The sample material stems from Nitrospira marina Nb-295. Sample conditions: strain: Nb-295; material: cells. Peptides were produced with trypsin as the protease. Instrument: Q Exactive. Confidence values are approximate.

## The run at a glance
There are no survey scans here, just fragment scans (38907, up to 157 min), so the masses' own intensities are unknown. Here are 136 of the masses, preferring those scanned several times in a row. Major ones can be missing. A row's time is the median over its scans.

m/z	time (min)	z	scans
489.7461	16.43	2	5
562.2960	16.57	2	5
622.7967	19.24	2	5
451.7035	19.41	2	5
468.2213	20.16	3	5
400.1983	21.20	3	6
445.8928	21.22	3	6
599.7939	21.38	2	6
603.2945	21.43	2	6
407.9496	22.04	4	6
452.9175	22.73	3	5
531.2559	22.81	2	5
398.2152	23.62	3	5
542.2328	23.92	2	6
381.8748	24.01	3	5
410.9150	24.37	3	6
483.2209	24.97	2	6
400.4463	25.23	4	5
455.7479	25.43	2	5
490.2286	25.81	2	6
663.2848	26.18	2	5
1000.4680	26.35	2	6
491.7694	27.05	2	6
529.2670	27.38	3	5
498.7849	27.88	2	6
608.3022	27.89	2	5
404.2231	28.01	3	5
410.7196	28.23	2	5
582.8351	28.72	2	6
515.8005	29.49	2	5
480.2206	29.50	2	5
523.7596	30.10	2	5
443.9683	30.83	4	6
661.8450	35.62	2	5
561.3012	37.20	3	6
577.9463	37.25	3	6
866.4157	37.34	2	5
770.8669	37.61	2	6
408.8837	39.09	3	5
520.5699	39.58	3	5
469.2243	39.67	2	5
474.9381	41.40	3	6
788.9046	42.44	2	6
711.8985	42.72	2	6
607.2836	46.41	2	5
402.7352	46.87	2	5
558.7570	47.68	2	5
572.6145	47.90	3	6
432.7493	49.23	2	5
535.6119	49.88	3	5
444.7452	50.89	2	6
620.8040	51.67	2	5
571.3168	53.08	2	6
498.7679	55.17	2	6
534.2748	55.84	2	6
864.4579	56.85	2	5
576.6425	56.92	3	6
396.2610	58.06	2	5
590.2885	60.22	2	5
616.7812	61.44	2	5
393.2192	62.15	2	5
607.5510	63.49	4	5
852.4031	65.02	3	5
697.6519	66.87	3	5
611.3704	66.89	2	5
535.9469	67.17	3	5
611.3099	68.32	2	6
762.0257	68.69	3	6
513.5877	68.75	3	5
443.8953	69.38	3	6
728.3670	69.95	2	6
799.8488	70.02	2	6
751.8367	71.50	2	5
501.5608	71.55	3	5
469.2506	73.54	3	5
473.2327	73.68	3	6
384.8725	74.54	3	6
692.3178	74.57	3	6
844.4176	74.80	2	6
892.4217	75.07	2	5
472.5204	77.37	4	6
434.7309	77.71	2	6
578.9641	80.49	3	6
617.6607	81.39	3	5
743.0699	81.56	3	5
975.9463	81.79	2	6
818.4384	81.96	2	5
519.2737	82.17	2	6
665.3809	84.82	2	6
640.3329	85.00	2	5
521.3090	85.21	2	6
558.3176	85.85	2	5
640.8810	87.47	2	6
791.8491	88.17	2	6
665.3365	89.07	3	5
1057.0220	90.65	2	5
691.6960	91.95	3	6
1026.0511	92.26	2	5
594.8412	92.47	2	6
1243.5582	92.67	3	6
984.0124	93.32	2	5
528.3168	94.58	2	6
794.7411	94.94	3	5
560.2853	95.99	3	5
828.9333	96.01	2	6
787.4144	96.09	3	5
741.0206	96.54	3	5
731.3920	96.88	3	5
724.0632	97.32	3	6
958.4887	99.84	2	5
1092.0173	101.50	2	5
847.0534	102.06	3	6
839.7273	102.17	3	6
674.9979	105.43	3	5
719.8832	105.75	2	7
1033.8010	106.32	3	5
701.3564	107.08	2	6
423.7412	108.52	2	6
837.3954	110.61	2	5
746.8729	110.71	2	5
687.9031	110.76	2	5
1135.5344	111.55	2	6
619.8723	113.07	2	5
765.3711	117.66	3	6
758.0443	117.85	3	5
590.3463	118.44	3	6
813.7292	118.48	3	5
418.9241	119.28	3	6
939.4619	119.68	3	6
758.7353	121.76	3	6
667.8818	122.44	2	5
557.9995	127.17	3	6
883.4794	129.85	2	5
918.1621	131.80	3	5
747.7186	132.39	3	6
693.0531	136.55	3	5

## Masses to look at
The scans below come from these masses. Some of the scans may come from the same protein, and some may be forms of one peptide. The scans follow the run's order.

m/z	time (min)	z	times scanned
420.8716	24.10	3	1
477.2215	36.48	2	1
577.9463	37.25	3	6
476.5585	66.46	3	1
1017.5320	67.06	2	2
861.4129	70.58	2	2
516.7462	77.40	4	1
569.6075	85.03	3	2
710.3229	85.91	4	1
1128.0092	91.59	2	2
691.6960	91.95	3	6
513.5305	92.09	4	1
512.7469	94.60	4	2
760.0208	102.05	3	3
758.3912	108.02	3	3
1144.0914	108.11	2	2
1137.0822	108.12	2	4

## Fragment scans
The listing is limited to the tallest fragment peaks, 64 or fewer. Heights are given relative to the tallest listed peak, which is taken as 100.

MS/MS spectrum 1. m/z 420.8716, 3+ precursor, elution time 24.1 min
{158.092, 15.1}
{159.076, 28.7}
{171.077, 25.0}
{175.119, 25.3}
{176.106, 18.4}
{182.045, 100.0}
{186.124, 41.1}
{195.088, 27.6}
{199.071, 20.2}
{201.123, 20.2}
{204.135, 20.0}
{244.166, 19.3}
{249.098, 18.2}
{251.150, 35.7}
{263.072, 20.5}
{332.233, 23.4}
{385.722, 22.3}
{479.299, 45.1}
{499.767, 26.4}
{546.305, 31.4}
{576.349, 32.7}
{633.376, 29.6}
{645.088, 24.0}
Putative peptide: DM(+15.99)VEHGPFGKK, near certain
Source protein: 2-oxoacid:ferredoxin oxidoreductase, beta subunit (forB, A0A0K2G8D4, Nitrospira moscoviensis)
Annotated peaks:
199.071,b2-CH4SO
263.072,b2
332.233,y3
385.722,y7^2
479.299,y4
499.767,y9^2
576.349,y5
633.376,y6

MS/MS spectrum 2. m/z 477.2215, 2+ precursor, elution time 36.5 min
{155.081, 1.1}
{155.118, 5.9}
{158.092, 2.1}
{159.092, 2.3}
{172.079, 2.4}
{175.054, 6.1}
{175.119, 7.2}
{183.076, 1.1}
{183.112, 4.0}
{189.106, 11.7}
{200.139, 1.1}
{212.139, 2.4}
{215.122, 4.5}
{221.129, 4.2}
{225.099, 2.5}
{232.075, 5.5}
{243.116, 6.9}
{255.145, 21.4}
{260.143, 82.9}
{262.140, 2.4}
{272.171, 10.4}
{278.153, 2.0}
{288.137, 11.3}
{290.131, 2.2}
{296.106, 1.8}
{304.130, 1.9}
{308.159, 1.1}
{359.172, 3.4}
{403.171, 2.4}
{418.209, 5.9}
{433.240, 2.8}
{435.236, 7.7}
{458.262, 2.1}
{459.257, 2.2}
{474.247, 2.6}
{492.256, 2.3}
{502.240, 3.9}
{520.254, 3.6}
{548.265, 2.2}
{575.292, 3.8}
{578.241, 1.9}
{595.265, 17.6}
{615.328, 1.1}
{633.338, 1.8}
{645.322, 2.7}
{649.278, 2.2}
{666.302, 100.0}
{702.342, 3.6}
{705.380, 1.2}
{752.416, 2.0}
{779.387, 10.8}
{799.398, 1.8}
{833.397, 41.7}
Putative peptide: C(+71.04)IAC(+57.02)YPR, very likely
Source protein: Nitrite oxidoreductase beta subunit (nxrB, U6BKS5, Nitrospira marina)
Annotated peaks:
158.092,y1-NH3
175.119,y1
232.075,int. AC(+57.02)
255.145,y2-NH3
260.143,a2
272.171,y2
288.137,b2
359.172,b3
418.209,y3-NH3
435.236,y3
578.241,y4-NH3
595.265,y4
649.278,y5-NH3
666.302,y5
779.387,y6

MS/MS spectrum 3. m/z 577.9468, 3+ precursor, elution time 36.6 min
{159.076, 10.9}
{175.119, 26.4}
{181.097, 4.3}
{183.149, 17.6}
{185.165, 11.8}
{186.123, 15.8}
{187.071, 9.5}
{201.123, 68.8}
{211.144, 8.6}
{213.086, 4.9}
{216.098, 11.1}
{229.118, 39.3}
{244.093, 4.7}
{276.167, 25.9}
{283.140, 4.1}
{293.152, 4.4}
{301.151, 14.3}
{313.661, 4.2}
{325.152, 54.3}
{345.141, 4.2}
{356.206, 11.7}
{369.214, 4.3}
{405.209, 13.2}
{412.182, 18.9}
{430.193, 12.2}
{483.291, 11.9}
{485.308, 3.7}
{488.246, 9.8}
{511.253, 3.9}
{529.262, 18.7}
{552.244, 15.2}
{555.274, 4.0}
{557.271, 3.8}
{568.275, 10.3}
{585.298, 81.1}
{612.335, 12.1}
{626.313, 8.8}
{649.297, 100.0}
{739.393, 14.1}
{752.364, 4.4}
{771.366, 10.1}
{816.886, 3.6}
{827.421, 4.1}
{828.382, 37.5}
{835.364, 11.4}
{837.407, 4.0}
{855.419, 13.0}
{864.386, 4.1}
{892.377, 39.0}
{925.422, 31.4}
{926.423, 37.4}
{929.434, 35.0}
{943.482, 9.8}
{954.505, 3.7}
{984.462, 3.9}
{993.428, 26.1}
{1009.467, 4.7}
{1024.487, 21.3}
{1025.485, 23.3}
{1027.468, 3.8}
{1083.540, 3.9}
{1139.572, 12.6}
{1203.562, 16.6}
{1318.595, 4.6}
Putative peptide: VEGKDPLTGGEPM(+15.99)ETR, near certain
Source protein: Nitrite oxidoreductase beta subunit (nxrB, U6BKS5, Nitrospira marina)
Annotated peaks:
159.076,int. TG
175.119,y1
183.149,int. PL-CO
186.123,int. GK
187.071,int. EG
201.123,a2
211.144,int. PL
213.086,int. DP
216.098,int. TGG
229.118,b2
244.093,int. GGE
276.167,y2
293.152,y5-CH4SO^2
301.151,int. GKD
313.661,b6^2
325.152,y5^2
345.141,int. TGGE
369.214,int. PLTG
405.209,y3
430.193,int. EGKD
488.246,y4-CH4SO
511.253,b5-H2O
529.262,b5
552.244,y4
555.274,int. PLTGGE
585.298,y5-CH4SO
626.313,b6
649.297,y5
739.393,b7
752.364,y14^2
771.366,y7-CH4SO
816.886,y15^2
828.382,y8-CH4SO
835.364,y7
892.377,y8
929.434,y9-CH4SO
993.428,y9
1083.540,b11
1139.572,y11-CH4SO
1203.562,y11
1318.595,y12

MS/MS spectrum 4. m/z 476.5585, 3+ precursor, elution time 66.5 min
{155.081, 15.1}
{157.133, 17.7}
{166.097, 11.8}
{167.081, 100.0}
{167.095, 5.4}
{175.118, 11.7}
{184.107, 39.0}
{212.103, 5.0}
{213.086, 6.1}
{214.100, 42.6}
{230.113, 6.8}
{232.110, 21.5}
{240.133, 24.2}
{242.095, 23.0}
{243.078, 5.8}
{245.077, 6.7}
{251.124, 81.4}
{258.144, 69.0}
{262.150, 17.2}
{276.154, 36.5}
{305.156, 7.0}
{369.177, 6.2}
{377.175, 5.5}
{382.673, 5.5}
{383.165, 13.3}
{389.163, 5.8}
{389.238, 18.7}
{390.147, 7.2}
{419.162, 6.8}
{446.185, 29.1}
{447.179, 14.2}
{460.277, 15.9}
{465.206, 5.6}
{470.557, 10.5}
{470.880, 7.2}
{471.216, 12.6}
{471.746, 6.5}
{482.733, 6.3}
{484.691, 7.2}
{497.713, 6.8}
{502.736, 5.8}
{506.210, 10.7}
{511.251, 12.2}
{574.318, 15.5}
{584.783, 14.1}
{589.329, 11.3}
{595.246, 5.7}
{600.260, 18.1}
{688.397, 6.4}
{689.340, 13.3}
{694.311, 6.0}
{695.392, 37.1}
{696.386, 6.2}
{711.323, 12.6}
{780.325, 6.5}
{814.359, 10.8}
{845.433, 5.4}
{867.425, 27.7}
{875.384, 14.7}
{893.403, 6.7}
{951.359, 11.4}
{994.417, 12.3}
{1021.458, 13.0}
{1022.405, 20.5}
Putative peptide: QMFGPGVDNAIEK, carrying a sodium ion in place of a proton (+21.982 Da) at an undetermined site, very likely
Source protein: Nitrite oxidoreductase beta subunit (nxrB, U6BKS5, Nitrospira marina)
Annotated peaks:
212.103,int. GPG
232.110,a2
242.095,b2-H2O
243.078,b2-NH3
258.144,y2-H2O
276.154,y2
389.163,b3-H2O
389.238,y3
390.147,b3-NH3
446.185,b4-H2O
460.277,y4
470.557,parent-H2O^3
470.880,parent-NH3^3
482.733,y9^2
502.736,y10-NH3^2
511.251,y10^2
574.318,y5
584.783,y11^2
600.260,b6-H2O
694.311,y6-NH3
711.323,y6
867.425,y8
951.359,b9-NH3
1022.405,b10-NH3

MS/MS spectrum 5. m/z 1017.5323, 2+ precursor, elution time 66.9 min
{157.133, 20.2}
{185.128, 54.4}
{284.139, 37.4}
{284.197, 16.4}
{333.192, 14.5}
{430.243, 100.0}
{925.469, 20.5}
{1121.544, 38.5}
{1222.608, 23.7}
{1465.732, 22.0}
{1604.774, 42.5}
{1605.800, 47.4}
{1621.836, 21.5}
Putative peptide: AIVEGVDKTGFTKEEPWK, very likely
Source protein: Nitrite oxidoreductase beta subunit (nxrB, U6BKS5, Nitrospira marina)
Annotated peaks:
157.133,a2
185.128,b2
284.139,int. PW
284.197,b3
333.192,y2
430.243,y3
925.469,y16^2
1222.608,y10
1465.732,y12

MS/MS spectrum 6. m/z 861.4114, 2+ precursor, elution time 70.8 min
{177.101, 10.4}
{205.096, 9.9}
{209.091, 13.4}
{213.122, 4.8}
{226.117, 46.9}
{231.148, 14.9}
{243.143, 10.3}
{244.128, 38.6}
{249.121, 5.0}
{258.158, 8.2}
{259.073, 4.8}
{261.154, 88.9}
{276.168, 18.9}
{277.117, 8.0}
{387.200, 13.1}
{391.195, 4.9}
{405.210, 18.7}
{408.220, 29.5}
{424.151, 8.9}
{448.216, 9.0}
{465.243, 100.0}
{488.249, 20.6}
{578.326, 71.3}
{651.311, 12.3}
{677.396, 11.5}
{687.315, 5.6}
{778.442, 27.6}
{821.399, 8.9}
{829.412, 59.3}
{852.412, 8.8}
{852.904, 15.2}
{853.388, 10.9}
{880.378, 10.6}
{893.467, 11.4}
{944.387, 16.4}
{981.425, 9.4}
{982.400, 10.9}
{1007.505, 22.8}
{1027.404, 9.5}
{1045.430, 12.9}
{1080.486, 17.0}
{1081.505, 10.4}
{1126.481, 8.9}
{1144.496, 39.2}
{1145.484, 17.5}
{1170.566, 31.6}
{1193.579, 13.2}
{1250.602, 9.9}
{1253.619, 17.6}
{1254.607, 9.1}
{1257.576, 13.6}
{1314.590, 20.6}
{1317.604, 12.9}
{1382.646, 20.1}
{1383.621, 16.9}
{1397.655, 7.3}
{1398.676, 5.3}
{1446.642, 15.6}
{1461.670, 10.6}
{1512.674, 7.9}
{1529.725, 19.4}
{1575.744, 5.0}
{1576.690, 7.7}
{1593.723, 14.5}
Putative peptide: KFEM(+15.99)YNDTVLGFNK, near certain
Source protein: Nitrite oxidoreductase beta subunit (nxrB, U6BKS5, Nitrospira marina)
Annotated peaks:
177.101,int. GF-CO
205.096,int. GF
243.143,y2-H2O
244.128,y2-NH3
249.121,int. FE-CO
258.158,b2-H2O
261.154,y2
276.168,b2
277.117,int. FE
387.200,b3-H2O
391.195,y3-NH3
405.210,b3
408.220,y3
424.151,int. FEM(+15.99)
448.216,y4-NH3
465.243,y4
488.249,b4-CH4SO
578.326,y5
651.311,b5-CH4SO
677.396,y6
778.442,y7
829.412,parent-CH4SO^2
852.412,parent-H2O^2
852.904,parent-NH3^2
880.378,b7-CH4SO
893.467,y8
944.387,b7
981.425,b8-CH4SO
1007.505,y9
1027.404,b8-H2O
1045.430,b8
1126.481,b9-H2O
1144.496,b9
1170.566,y10
1193.579,b10-CH4SO
1250.602,b11-CH4SO
1257.576,b10
1314.590,b11
1317.604,y11
1382.646,y12-CH4SO
1446.642,y12
1461.670,b12
1529.725,y13-CH4SO
1576.690,y13-NH3
1593.723,y13

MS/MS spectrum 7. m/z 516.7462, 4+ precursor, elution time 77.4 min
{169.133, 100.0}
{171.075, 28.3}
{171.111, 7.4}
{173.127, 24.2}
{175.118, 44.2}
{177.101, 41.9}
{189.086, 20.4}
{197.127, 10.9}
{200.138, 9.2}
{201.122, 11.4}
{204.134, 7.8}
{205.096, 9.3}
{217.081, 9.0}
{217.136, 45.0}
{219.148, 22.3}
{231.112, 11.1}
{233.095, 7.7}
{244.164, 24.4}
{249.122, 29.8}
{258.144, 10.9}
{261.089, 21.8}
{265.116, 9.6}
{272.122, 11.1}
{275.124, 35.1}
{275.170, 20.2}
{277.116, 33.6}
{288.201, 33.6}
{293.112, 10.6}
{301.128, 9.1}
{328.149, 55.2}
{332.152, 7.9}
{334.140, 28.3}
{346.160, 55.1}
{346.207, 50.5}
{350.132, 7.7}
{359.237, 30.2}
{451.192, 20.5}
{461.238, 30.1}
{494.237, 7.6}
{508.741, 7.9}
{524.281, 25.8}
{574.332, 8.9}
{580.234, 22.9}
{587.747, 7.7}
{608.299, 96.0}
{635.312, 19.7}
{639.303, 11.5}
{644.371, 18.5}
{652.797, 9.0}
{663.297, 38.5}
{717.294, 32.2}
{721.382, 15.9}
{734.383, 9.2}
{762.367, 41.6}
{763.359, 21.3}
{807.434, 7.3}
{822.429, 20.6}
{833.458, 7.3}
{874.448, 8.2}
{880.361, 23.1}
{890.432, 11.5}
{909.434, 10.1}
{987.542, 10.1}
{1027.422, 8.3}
Putative peptide: HHAPYGVFEGM(+15.99)TIFDAGAK, near certain
Source protein: Nitrite oxidoreductase beta subunit (nxrB, U6BKS5, Nitrospira marina)
Annotated peaks:
200.138,y2-H2O
201.122,y2-NH3
258.144,y3-NH3
275.124,b2
275.170,y3
328.149,b3-H2O
332.152,b6^2
334.140,int. FEG
346.160,b3
346.207,y4
461.238,y5
608.299,y6
663.297,b6
721.382,y7
762.367,b7
822.429,y8
909.434,b8

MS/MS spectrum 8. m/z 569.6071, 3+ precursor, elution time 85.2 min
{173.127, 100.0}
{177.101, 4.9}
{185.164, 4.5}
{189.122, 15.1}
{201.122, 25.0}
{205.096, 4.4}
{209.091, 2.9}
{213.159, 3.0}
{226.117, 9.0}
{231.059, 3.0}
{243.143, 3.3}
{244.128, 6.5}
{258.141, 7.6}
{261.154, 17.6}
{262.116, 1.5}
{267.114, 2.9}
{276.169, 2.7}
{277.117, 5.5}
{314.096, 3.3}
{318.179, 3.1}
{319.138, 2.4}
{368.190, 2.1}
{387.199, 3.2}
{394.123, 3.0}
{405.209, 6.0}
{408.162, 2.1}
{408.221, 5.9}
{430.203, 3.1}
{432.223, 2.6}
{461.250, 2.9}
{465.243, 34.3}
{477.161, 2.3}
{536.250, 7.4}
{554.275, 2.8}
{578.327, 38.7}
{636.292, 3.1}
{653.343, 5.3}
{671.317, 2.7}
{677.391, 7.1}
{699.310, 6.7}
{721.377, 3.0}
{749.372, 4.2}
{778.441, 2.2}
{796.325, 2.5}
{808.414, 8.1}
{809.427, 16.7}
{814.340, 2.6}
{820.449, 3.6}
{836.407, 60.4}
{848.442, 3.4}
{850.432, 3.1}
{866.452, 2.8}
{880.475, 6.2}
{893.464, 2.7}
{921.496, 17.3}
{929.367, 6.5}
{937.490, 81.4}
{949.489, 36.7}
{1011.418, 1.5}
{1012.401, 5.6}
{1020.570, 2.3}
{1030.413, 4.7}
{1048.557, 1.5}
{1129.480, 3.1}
Compared with scan 6, the neutral mass is about 15.01 Da lighter. Shared peaks include that scan's b3, y2, y3, y4, y5, y6, y7 and y8. Moved by the same mass: that scan's b7 to 929.367, b8 to 1030.413, b9 to 1129.480.
Putative peptide: KFEMYN(+0.98)DTVLGFNK, near certain
Source protein: Nitrite oxidoreductase beta subunit (nxrB, U6BKS5, Nitrospira marina)
Annotated peaks:
243.143,y2-H2O
244.128,y2-NH3
261.154,y2
276.169,b2
318.179,int. LGF
319.138,int. GFN
387.199,b3-H2O
394.123,int. YN(+0.98)D
405.209,b3
408.221,y3
432.223,int. LGFN
465.243,y4
536.250,b4
578.327,y5
671.317,a5
677.391,y6
699.310,b5
778.441,y7
796.325,b6-H2O
814.340,b6
893.464,y8
929.367,b7
1012.401,b8-H2O
1030.413,b8
1129.480,b9

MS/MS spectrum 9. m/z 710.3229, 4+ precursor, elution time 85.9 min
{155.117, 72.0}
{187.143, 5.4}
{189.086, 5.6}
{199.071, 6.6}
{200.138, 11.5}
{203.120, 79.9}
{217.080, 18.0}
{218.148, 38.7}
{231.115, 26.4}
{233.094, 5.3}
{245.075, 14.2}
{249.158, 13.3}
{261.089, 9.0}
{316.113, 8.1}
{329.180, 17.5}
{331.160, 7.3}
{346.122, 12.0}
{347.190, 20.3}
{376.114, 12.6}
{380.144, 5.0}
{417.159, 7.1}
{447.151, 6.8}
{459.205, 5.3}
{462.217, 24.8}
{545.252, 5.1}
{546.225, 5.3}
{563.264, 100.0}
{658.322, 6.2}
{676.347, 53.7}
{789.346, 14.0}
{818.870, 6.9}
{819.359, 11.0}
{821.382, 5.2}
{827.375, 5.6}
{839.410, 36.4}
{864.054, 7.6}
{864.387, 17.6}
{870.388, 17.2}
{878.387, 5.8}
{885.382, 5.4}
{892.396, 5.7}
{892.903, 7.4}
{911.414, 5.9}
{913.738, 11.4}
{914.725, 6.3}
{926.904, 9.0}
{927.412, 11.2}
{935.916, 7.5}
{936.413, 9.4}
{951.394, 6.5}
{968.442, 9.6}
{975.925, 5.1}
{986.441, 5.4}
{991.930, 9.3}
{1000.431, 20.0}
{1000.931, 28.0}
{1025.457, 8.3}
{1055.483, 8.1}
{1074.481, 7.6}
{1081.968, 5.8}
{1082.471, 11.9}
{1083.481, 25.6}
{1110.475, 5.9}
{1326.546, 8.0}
Putative peptide: VMEDAKN(+0.98)VENDRYAFSEYISEEAK, very likely
Source protein: 2-oxoacid:ferredoxin oxidoreductase, beta subunit (forB, A0A0K2G8D4, Nitrospira moscoviensis)
Annotated peaks:
189.086,int. SE-CO
199.071,int. SE-H2O
200.138,y2-H2O
203.120,a2
217.080,int. SE
218.148,y2
231.115,b2
233.094,int. ME-CO
245.075,int. ED
261.089,int. ME
316.113,int. EDA
329.180,y3-H2O
346.122,int. SEE
347.190,y3
376.114,int. MED
380.144,int. SEY
417.159,int. SEEA
447.151,int. MEDA
459.205,y4-NH3
545.252,y5-H2O
546.225,b5
563.264,y5
676.347,y6
789.346,b7
818.870,b14^2
839.410,y7
870.388,b8-H2O
892.396,b15^2
892.903,b15^2 M+1
911.414,y15^2
913.738,y23^3
926.904,b16-H2O^2
927.412,b16-H2O^2 M+1
935.916,b16^2
936.413,b16^2 M+1
968.442,y8
975.925,y16^2
991.930,b17-NH3^2
1000.431,b17^2
1000.931,b17^2 M+1
1025.457,y17^2
1055.483,y9
1081.968,b18^2
1082.471,b18^2 M+1

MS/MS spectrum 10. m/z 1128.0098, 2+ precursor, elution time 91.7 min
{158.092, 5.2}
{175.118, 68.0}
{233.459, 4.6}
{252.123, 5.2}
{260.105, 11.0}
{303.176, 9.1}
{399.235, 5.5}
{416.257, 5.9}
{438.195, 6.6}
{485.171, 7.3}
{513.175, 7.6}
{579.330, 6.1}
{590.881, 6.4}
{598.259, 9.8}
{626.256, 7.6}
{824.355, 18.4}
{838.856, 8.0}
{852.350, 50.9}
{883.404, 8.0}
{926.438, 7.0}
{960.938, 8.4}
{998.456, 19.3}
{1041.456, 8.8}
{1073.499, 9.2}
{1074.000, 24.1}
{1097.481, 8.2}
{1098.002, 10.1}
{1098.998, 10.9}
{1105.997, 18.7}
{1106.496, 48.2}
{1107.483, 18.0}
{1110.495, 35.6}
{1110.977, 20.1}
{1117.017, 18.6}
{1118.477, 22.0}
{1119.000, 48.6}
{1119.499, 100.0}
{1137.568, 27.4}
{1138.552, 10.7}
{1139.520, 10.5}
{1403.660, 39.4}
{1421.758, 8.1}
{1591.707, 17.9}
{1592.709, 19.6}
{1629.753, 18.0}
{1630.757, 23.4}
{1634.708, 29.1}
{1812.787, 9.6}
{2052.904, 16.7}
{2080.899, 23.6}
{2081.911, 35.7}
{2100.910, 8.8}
Putative peptide: no peptide assigned

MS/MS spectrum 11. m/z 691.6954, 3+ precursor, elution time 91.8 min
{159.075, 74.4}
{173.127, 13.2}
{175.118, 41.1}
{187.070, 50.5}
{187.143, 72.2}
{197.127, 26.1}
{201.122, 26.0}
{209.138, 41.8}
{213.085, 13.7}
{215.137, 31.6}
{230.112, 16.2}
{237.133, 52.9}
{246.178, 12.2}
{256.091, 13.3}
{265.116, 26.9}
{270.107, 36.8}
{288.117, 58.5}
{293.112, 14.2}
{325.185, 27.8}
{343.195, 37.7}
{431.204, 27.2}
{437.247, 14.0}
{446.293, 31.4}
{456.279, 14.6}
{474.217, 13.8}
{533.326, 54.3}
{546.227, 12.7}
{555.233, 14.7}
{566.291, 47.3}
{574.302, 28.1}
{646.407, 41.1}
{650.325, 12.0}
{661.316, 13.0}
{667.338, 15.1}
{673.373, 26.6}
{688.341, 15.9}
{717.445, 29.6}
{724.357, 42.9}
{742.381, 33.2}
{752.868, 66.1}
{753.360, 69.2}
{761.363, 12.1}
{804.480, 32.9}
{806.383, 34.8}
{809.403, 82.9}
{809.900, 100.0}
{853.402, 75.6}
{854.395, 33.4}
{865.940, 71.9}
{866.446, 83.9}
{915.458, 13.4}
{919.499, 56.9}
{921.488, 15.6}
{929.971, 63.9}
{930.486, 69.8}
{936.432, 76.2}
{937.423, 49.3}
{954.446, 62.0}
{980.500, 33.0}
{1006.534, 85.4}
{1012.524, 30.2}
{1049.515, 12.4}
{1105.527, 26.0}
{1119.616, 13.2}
Putative peptide: ITQLIEQVNPGGQVWNVR plus a sodium ion in place of a proton (+21.982 Da), site not determined, very likely
Source protein: Nitrite oxidoreductase beta subunit (nxrB, U6BKS5, Nitrospira marina)
Annotated peaks:
175.118,y1
187.143,a2
197.127,b2-H2O
215.137,b2
325.185,b3-H2O
343.195,b3
456.279,b4
574.302,y4
673.373,y5
752.868,y13^2
809.403,y14^2
809.900,y14^2 M+1
865.940,y15^2
866.446,y15^2 M+1
929.971,y16^2
930.486,b8-NH3
980.500,y17^2
1012.524,y9

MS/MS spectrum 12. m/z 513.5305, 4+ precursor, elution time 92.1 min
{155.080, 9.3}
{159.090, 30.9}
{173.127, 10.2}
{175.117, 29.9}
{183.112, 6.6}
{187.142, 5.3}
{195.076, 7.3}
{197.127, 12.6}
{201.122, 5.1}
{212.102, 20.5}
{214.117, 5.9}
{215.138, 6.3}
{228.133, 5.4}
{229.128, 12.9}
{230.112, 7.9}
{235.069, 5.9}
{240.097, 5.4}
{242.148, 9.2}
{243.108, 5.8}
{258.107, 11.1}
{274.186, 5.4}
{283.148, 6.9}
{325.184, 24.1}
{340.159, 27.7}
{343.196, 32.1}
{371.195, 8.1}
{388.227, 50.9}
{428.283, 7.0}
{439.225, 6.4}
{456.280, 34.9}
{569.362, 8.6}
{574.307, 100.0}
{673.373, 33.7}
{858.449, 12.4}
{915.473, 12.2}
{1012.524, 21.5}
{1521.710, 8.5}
Relative to scan 11, this peptide measures about 21.97 Da lighter. Recurring here: scan 11's b2, b3, b4, y1, y4, y5 and y9.
Putative peptide: ITQLIEQVNPGGQVWNVR, near certain
Source protein: Nitrite oxidoreductase beta subunit (nxrB, U6BKS5, Nitrospira marina)
Annotated peaks:
155.080,int. PG
159.090,imm W
175.117,y1
187.142,a2
197.127,b2-H2O
212.102,int. NP
214.117,int. VN
215.138,b2
228.133,int. QV
230.112,int. TQ
240.097,int. EQ-H2O
242.148,int. QL
243.108,int. GGQ
258.107,int. EQ
274.186,y2
325.184,b3-H2O
340.159,int. PGGQ
343.196,b3
388.227,y3
428.283,a4
439.225,int. QVNP
456.280,b4
569.362,b5
574.307,y4
673.373,y5
858.449,y7
915.473,y8
1012.524,y9

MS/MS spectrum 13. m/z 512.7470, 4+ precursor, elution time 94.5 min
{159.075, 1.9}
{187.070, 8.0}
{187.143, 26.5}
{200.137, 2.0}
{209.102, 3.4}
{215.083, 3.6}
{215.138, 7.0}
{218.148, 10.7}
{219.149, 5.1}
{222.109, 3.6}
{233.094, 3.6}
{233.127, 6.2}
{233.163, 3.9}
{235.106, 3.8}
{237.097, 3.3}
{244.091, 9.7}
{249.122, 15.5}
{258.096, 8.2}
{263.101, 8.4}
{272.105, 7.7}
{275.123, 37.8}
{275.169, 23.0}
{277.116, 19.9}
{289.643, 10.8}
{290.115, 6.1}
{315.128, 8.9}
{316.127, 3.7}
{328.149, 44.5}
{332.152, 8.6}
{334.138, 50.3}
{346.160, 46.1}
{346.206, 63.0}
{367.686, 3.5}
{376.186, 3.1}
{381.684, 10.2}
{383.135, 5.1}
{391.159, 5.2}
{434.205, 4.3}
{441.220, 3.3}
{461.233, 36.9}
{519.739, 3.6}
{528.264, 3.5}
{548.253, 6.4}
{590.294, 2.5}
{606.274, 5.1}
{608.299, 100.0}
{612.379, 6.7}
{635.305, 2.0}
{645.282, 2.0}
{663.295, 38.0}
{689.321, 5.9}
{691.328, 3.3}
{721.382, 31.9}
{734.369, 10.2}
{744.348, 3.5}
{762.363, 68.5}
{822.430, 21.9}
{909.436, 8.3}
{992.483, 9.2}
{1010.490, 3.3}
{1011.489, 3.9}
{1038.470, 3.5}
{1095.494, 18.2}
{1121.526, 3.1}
Relative to scan 7, the neutral mass is about 16.00 Da lighter. The peaks in common include that scan's b7, b8, y3, y4, y5, y6, y7 and y8.
Putative peptide: HHAPYGVFEGMTIFDAGAK, near certain
Source protein: Nitrite oxidoreductase beta subunit (nxrB, U6BKS5, Nitrospira marina)
Annotated peaks:
159.075,int. EG-CO
187.070,int. EG
187.143,int. TI-CO
200.137,y2-H2O
209.102,int. HA
215.083,int. MT-H2O
215.138,int. TI
218.148,y2
222.109,b4^2
233.094,int. MT
235.106,int. FD-CO
244.091,int. DAG
249.122,int. FE-CO
263.101,int. FD
272.105,int. GMT-H2O
275.123,b2
275.169,y3
277.116,int. FE
290.115,int. GMT
315.128,int. DAGA
316.127,int. FEG-H2O
328.149,b3-H2O
332.152,b6^2
334.138,int. FEG
346.160,b3
346.206,y4
376.186,int. VFE
381.684,b7^2
391.159,int. FDAG
461.233,y5
519.739,b9^2
548.253,b10^2
590.294,y6-H2O
606.274,b5
608.299,y6
635.305,a6
645.282,b6-H2O
663.295,b6
721.382,y7
734.369,a7
744.348,b7-H2O
762.363,b7
822.430,y8
909.436,b8
992.483,y10-H2O
1010.490,y10
1011.489,y10 M+1
1038.470,b9
1095.494,b10
1121.526,y11-H2O

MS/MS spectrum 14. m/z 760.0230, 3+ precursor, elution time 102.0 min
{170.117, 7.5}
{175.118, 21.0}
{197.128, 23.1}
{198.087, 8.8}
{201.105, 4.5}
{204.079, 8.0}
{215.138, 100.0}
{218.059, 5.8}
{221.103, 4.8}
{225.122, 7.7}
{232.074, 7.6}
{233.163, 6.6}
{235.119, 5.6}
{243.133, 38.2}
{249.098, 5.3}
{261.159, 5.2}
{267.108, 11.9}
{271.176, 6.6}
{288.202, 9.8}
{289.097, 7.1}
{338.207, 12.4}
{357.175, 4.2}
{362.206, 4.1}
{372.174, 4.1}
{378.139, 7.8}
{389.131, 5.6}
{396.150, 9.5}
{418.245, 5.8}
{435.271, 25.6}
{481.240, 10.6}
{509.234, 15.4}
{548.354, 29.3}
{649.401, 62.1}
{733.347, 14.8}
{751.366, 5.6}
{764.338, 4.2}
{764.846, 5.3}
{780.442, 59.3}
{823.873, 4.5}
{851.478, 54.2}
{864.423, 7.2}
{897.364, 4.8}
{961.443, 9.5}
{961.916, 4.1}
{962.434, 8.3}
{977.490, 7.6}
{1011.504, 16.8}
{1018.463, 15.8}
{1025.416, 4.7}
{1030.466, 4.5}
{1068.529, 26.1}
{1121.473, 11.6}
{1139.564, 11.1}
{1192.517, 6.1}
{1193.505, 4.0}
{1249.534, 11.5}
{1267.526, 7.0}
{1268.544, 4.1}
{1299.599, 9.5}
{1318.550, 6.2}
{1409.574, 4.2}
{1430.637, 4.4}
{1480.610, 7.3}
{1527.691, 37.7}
Putative peptide: EILEEHPMC(+57.02)AGC(+57.02)AMTLFIR, near certain
Source protein: a variant or close relative of 2-oxoacid:ferredoxin oxidoreductase, beta subunit (forB, A0A0K2G8D4, Nitrospira moscoviensis)
Annotated peaks:
175.118,y1
204.079,int. C(+57.02)A-CO
215.138,a2
218.059,int. GC(+57.02)
225.122,b2-H2O
232.074,int. C(+57.02)A
233.163,int. LF-CO
235.119,int. HP
243.133,b2
249.098,int. EH-H2O
261.159,int. LF
267.108,int. EH
271.176,y2-NH3
288.202,y2
289.097,int. C(+57.02)AG
338.207,b3-H2O
362.206,int. TLF
372.174,int. LEE
378.139,int. EEH-H2O
389.131,int. PMC(+57.02)
396.150,int. EEH
418.245,y3-NH3
435.271,y3
509.234,int. LEEH
548.354,y4
649.401,y5
733.347,b6-H2O
751.366,b6
780.442,y6
823.873,y14-H2O^2
851.478,y7
961.443,b8-H2O
961.916,y16^2
1011.504,y8
1018.463,y17^2
1068.529,y9
1121.473,b9-H2O
1139.564,y10
1192.517,b10-H2O
1249.534,b11-H2O
1299.599,y11
1430.637,y12
1480.610,b13-H2O
1527.691,y13

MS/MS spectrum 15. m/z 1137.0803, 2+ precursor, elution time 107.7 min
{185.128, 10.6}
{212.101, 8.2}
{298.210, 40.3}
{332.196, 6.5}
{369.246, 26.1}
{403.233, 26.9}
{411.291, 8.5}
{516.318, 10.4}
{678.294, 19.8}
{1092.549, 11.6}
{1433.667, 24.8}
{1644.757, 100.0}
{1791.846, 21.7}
Putative peptide: LAIIAFPNPEDTITVGTAGC(+57.02)GR, very likely
Source protein: a variant or close relative of 2-oxoacid:ferredoxin oxidoreductase, beta subunit (forB, A0A0K2G8D4, Nitrospira moscoviensis)
Annotated peaks:
185.128,b2
212.101,int. PN
298.210,b3
332.196,int. IAF
369.246,int. AIIA
411.291,b4
678.294,y7
1092.549,y11
1433.667,y14
1644.757,y16
1791.846,y17

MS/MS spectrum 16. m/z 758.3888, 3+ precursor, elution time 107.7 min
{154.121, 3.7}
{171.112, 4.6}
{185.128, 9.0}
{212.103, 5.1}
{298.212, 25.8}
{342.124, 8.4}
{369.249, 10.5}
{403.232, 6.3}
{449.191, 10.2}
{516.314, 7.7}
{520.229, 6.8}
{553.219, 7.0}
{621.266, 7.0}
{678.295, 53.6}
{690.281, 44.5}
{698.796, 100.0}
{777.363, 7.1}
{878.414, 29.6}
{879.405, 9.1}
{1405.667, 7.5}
The same neutral mass as scan 15, in a different charge state and at about the same time. Shared peaks include that scan's b2, b3 and y7.
Putative peptide: LAIIAFPNPEDTITVGTAGC(+57.02)GR, very likely
Source protein: a variant or close relative of 2-oxoacid:ferredoxin oxidoreductase, beta subunit (forB, A0A0K2G8D4, Nitrospira moscoviensis)
Annotated peaks:
185.128,b2
212.103,int. PN
298.212,b3
369.249,int. AIIA
449.191,y4
520.229,y5
678.295,y7
777.363,y8
878.414,y9

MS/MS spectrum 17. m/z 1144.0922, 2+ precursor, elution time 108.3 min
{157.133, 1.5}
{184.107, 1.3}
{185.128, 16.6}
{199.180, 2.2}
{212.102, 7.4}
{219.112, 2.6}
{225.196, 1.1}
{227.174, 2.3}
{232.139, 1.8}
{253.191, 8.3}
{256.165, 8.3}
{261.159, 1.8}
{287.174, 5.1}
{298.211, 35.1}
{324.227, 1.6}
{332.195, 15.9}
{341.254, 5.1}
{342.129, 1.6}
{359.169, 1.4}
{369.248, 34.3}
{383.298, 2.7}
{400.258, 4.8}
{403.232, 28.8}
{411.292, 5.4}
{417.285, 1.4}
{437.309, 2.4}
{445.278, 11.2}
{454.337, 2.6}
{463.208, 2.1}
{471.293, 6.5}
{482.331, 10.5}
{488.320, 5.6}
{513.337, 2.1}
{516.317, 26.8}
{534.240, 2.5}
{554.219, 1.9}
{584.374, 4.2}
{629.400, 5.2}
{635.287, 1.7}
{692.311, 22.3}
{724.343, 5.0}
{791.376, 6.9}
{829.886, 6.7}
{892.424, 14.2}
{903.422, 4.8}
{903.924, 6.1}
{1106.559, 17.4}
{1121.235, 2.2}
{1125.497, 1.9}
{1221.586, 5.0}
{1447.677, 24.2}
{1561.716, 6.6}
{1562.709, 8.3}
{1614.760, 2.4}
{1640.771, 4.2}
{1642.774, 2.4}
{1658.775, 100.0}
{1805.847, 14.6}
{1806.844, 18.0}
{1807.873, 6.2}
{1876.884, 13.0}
Against scan 15, the neutral mass is about 14.02 Da heavier. Recurring here: that scan's b2, b3 and b4. Moved by the same mass: scan 15's y7 to 692.311, y11 to 1106.559, y14 to 1447.677, y16 to 1658.775, y17 to 1805.847.
Putative peptide: LAIIAFPNPEDTITVGTAGC(+71.04)GR, likely
Source protein: a variant or close relative of 2-oxoacid:ferredoxin oxidoreductase, beta subunit (forB, A0A0K2G8D4, Nitrospira moscoviensis), if the peptide is right
Annotated peaks:
157.133,a2
184.107,int. PN-CO
185.128,b2
199.180,int. II-CO
212.102,int. PN
219.112,int. AF
227.174,int. II
232.139,y2
298.211,b3
332.195,int. IAF
342.129,int. PED
359.169,int. FPN
369.248,int. AIIA
383.298,a4
411.292,b4
445.278,int. IIAF
454.337,a5
463.208,y4
482.331,b5
534.240,y5
629.400,b6
635.287,y6
692.311,y7
724.343,y14^2
791.376,y8
829.886,y16^2
892.424,y9
903.422,y17^2
903.924,y17^2 M+1
1106.559,y11
1221.586,y12
1447.677,y14
1561.716,y15
1562.709,y15 M+1
1640.771,y16-H2O
1658.775,y16
1805.847,y17
1806.844,y17 M+1
1876.884,y18

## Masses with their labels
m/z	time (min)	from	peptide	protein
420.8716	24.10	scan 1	DM(+15.99)VEHGPFGKK	forB
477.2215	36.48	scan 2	C(+71.04)IAC(+57.02)YPR	nxrB
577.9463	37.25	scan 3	VEGKDPLTGGEPM(+15.99)ETR	nxrB
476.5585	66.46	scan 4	QMFGPGVDNAIEK plus a sodium ion in place of a proton (+21.982 Da), site not determined	nxrB
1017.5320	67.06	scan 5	AIVEGVDKTGFTKEEPWK	nxrB
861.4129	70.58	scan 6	KFEM(+15.99)YNDTVLGFNK	nxrB
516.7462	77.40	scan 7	HHAPYGVFEGM(+15.99)TIFDAGAK	nxrB
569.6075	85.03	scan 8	KFEMYN(+0.98)DTVLGFNK	nxrB
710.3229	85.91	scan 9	VMEDAKN(+0.98)VENDRYAFSEYISEEAK	forB
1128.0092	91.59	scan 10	no label	-
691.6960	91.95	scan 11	ITQLIEQVNPGGQVWNVR + a sodium ion in place of a proton (+21.982 Da) (site open)	nxrB
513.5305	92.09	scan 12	ITQLIEQVNPGGQVWNVR	nxrB
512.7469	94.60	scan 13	HHAPYGVFEGMTIFDAGAK	nxrB
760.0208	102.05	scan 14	EILEEHPMC(+57.02)AGC(+57.02)AMTLFIR	a variant or close relative of forB
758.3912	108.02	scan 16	LAIIAFPNPEDTITVGTAGC(+57.02)GR	a variant or close relative of forB
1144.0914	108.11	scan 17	LAIIAFPNPEDTITVGTAGC(+71.04)GR (uncertain)	a variant or close relative of forB, if the peptide is right
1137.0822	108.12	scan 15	LAIIAFPNPEDTITVGTAGC(+57.02)GR	a variant or close relative of forB

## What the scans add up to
- Scans 1, 9, 14, 15 and 16: 4 peptides of 2-oxoacid:ferredoxin oxidoreductase, beta subunit (forB, A0A0K2G8D4, Nitrospira moscoviensis) or of its close relatives. Scan 17 may belong here too.
- Scans 2, 3, 4, 5, 6, 7, 8, 11, 12 and 13: 7 peptides of Nitrite oxidoreductase beta subunit (nxrB, U6BKS5, Nitrospira marina). These scans cover residues 66-83, 88-106, 136-153, 233-255, 324-336 and 378-391 of its 399 residues.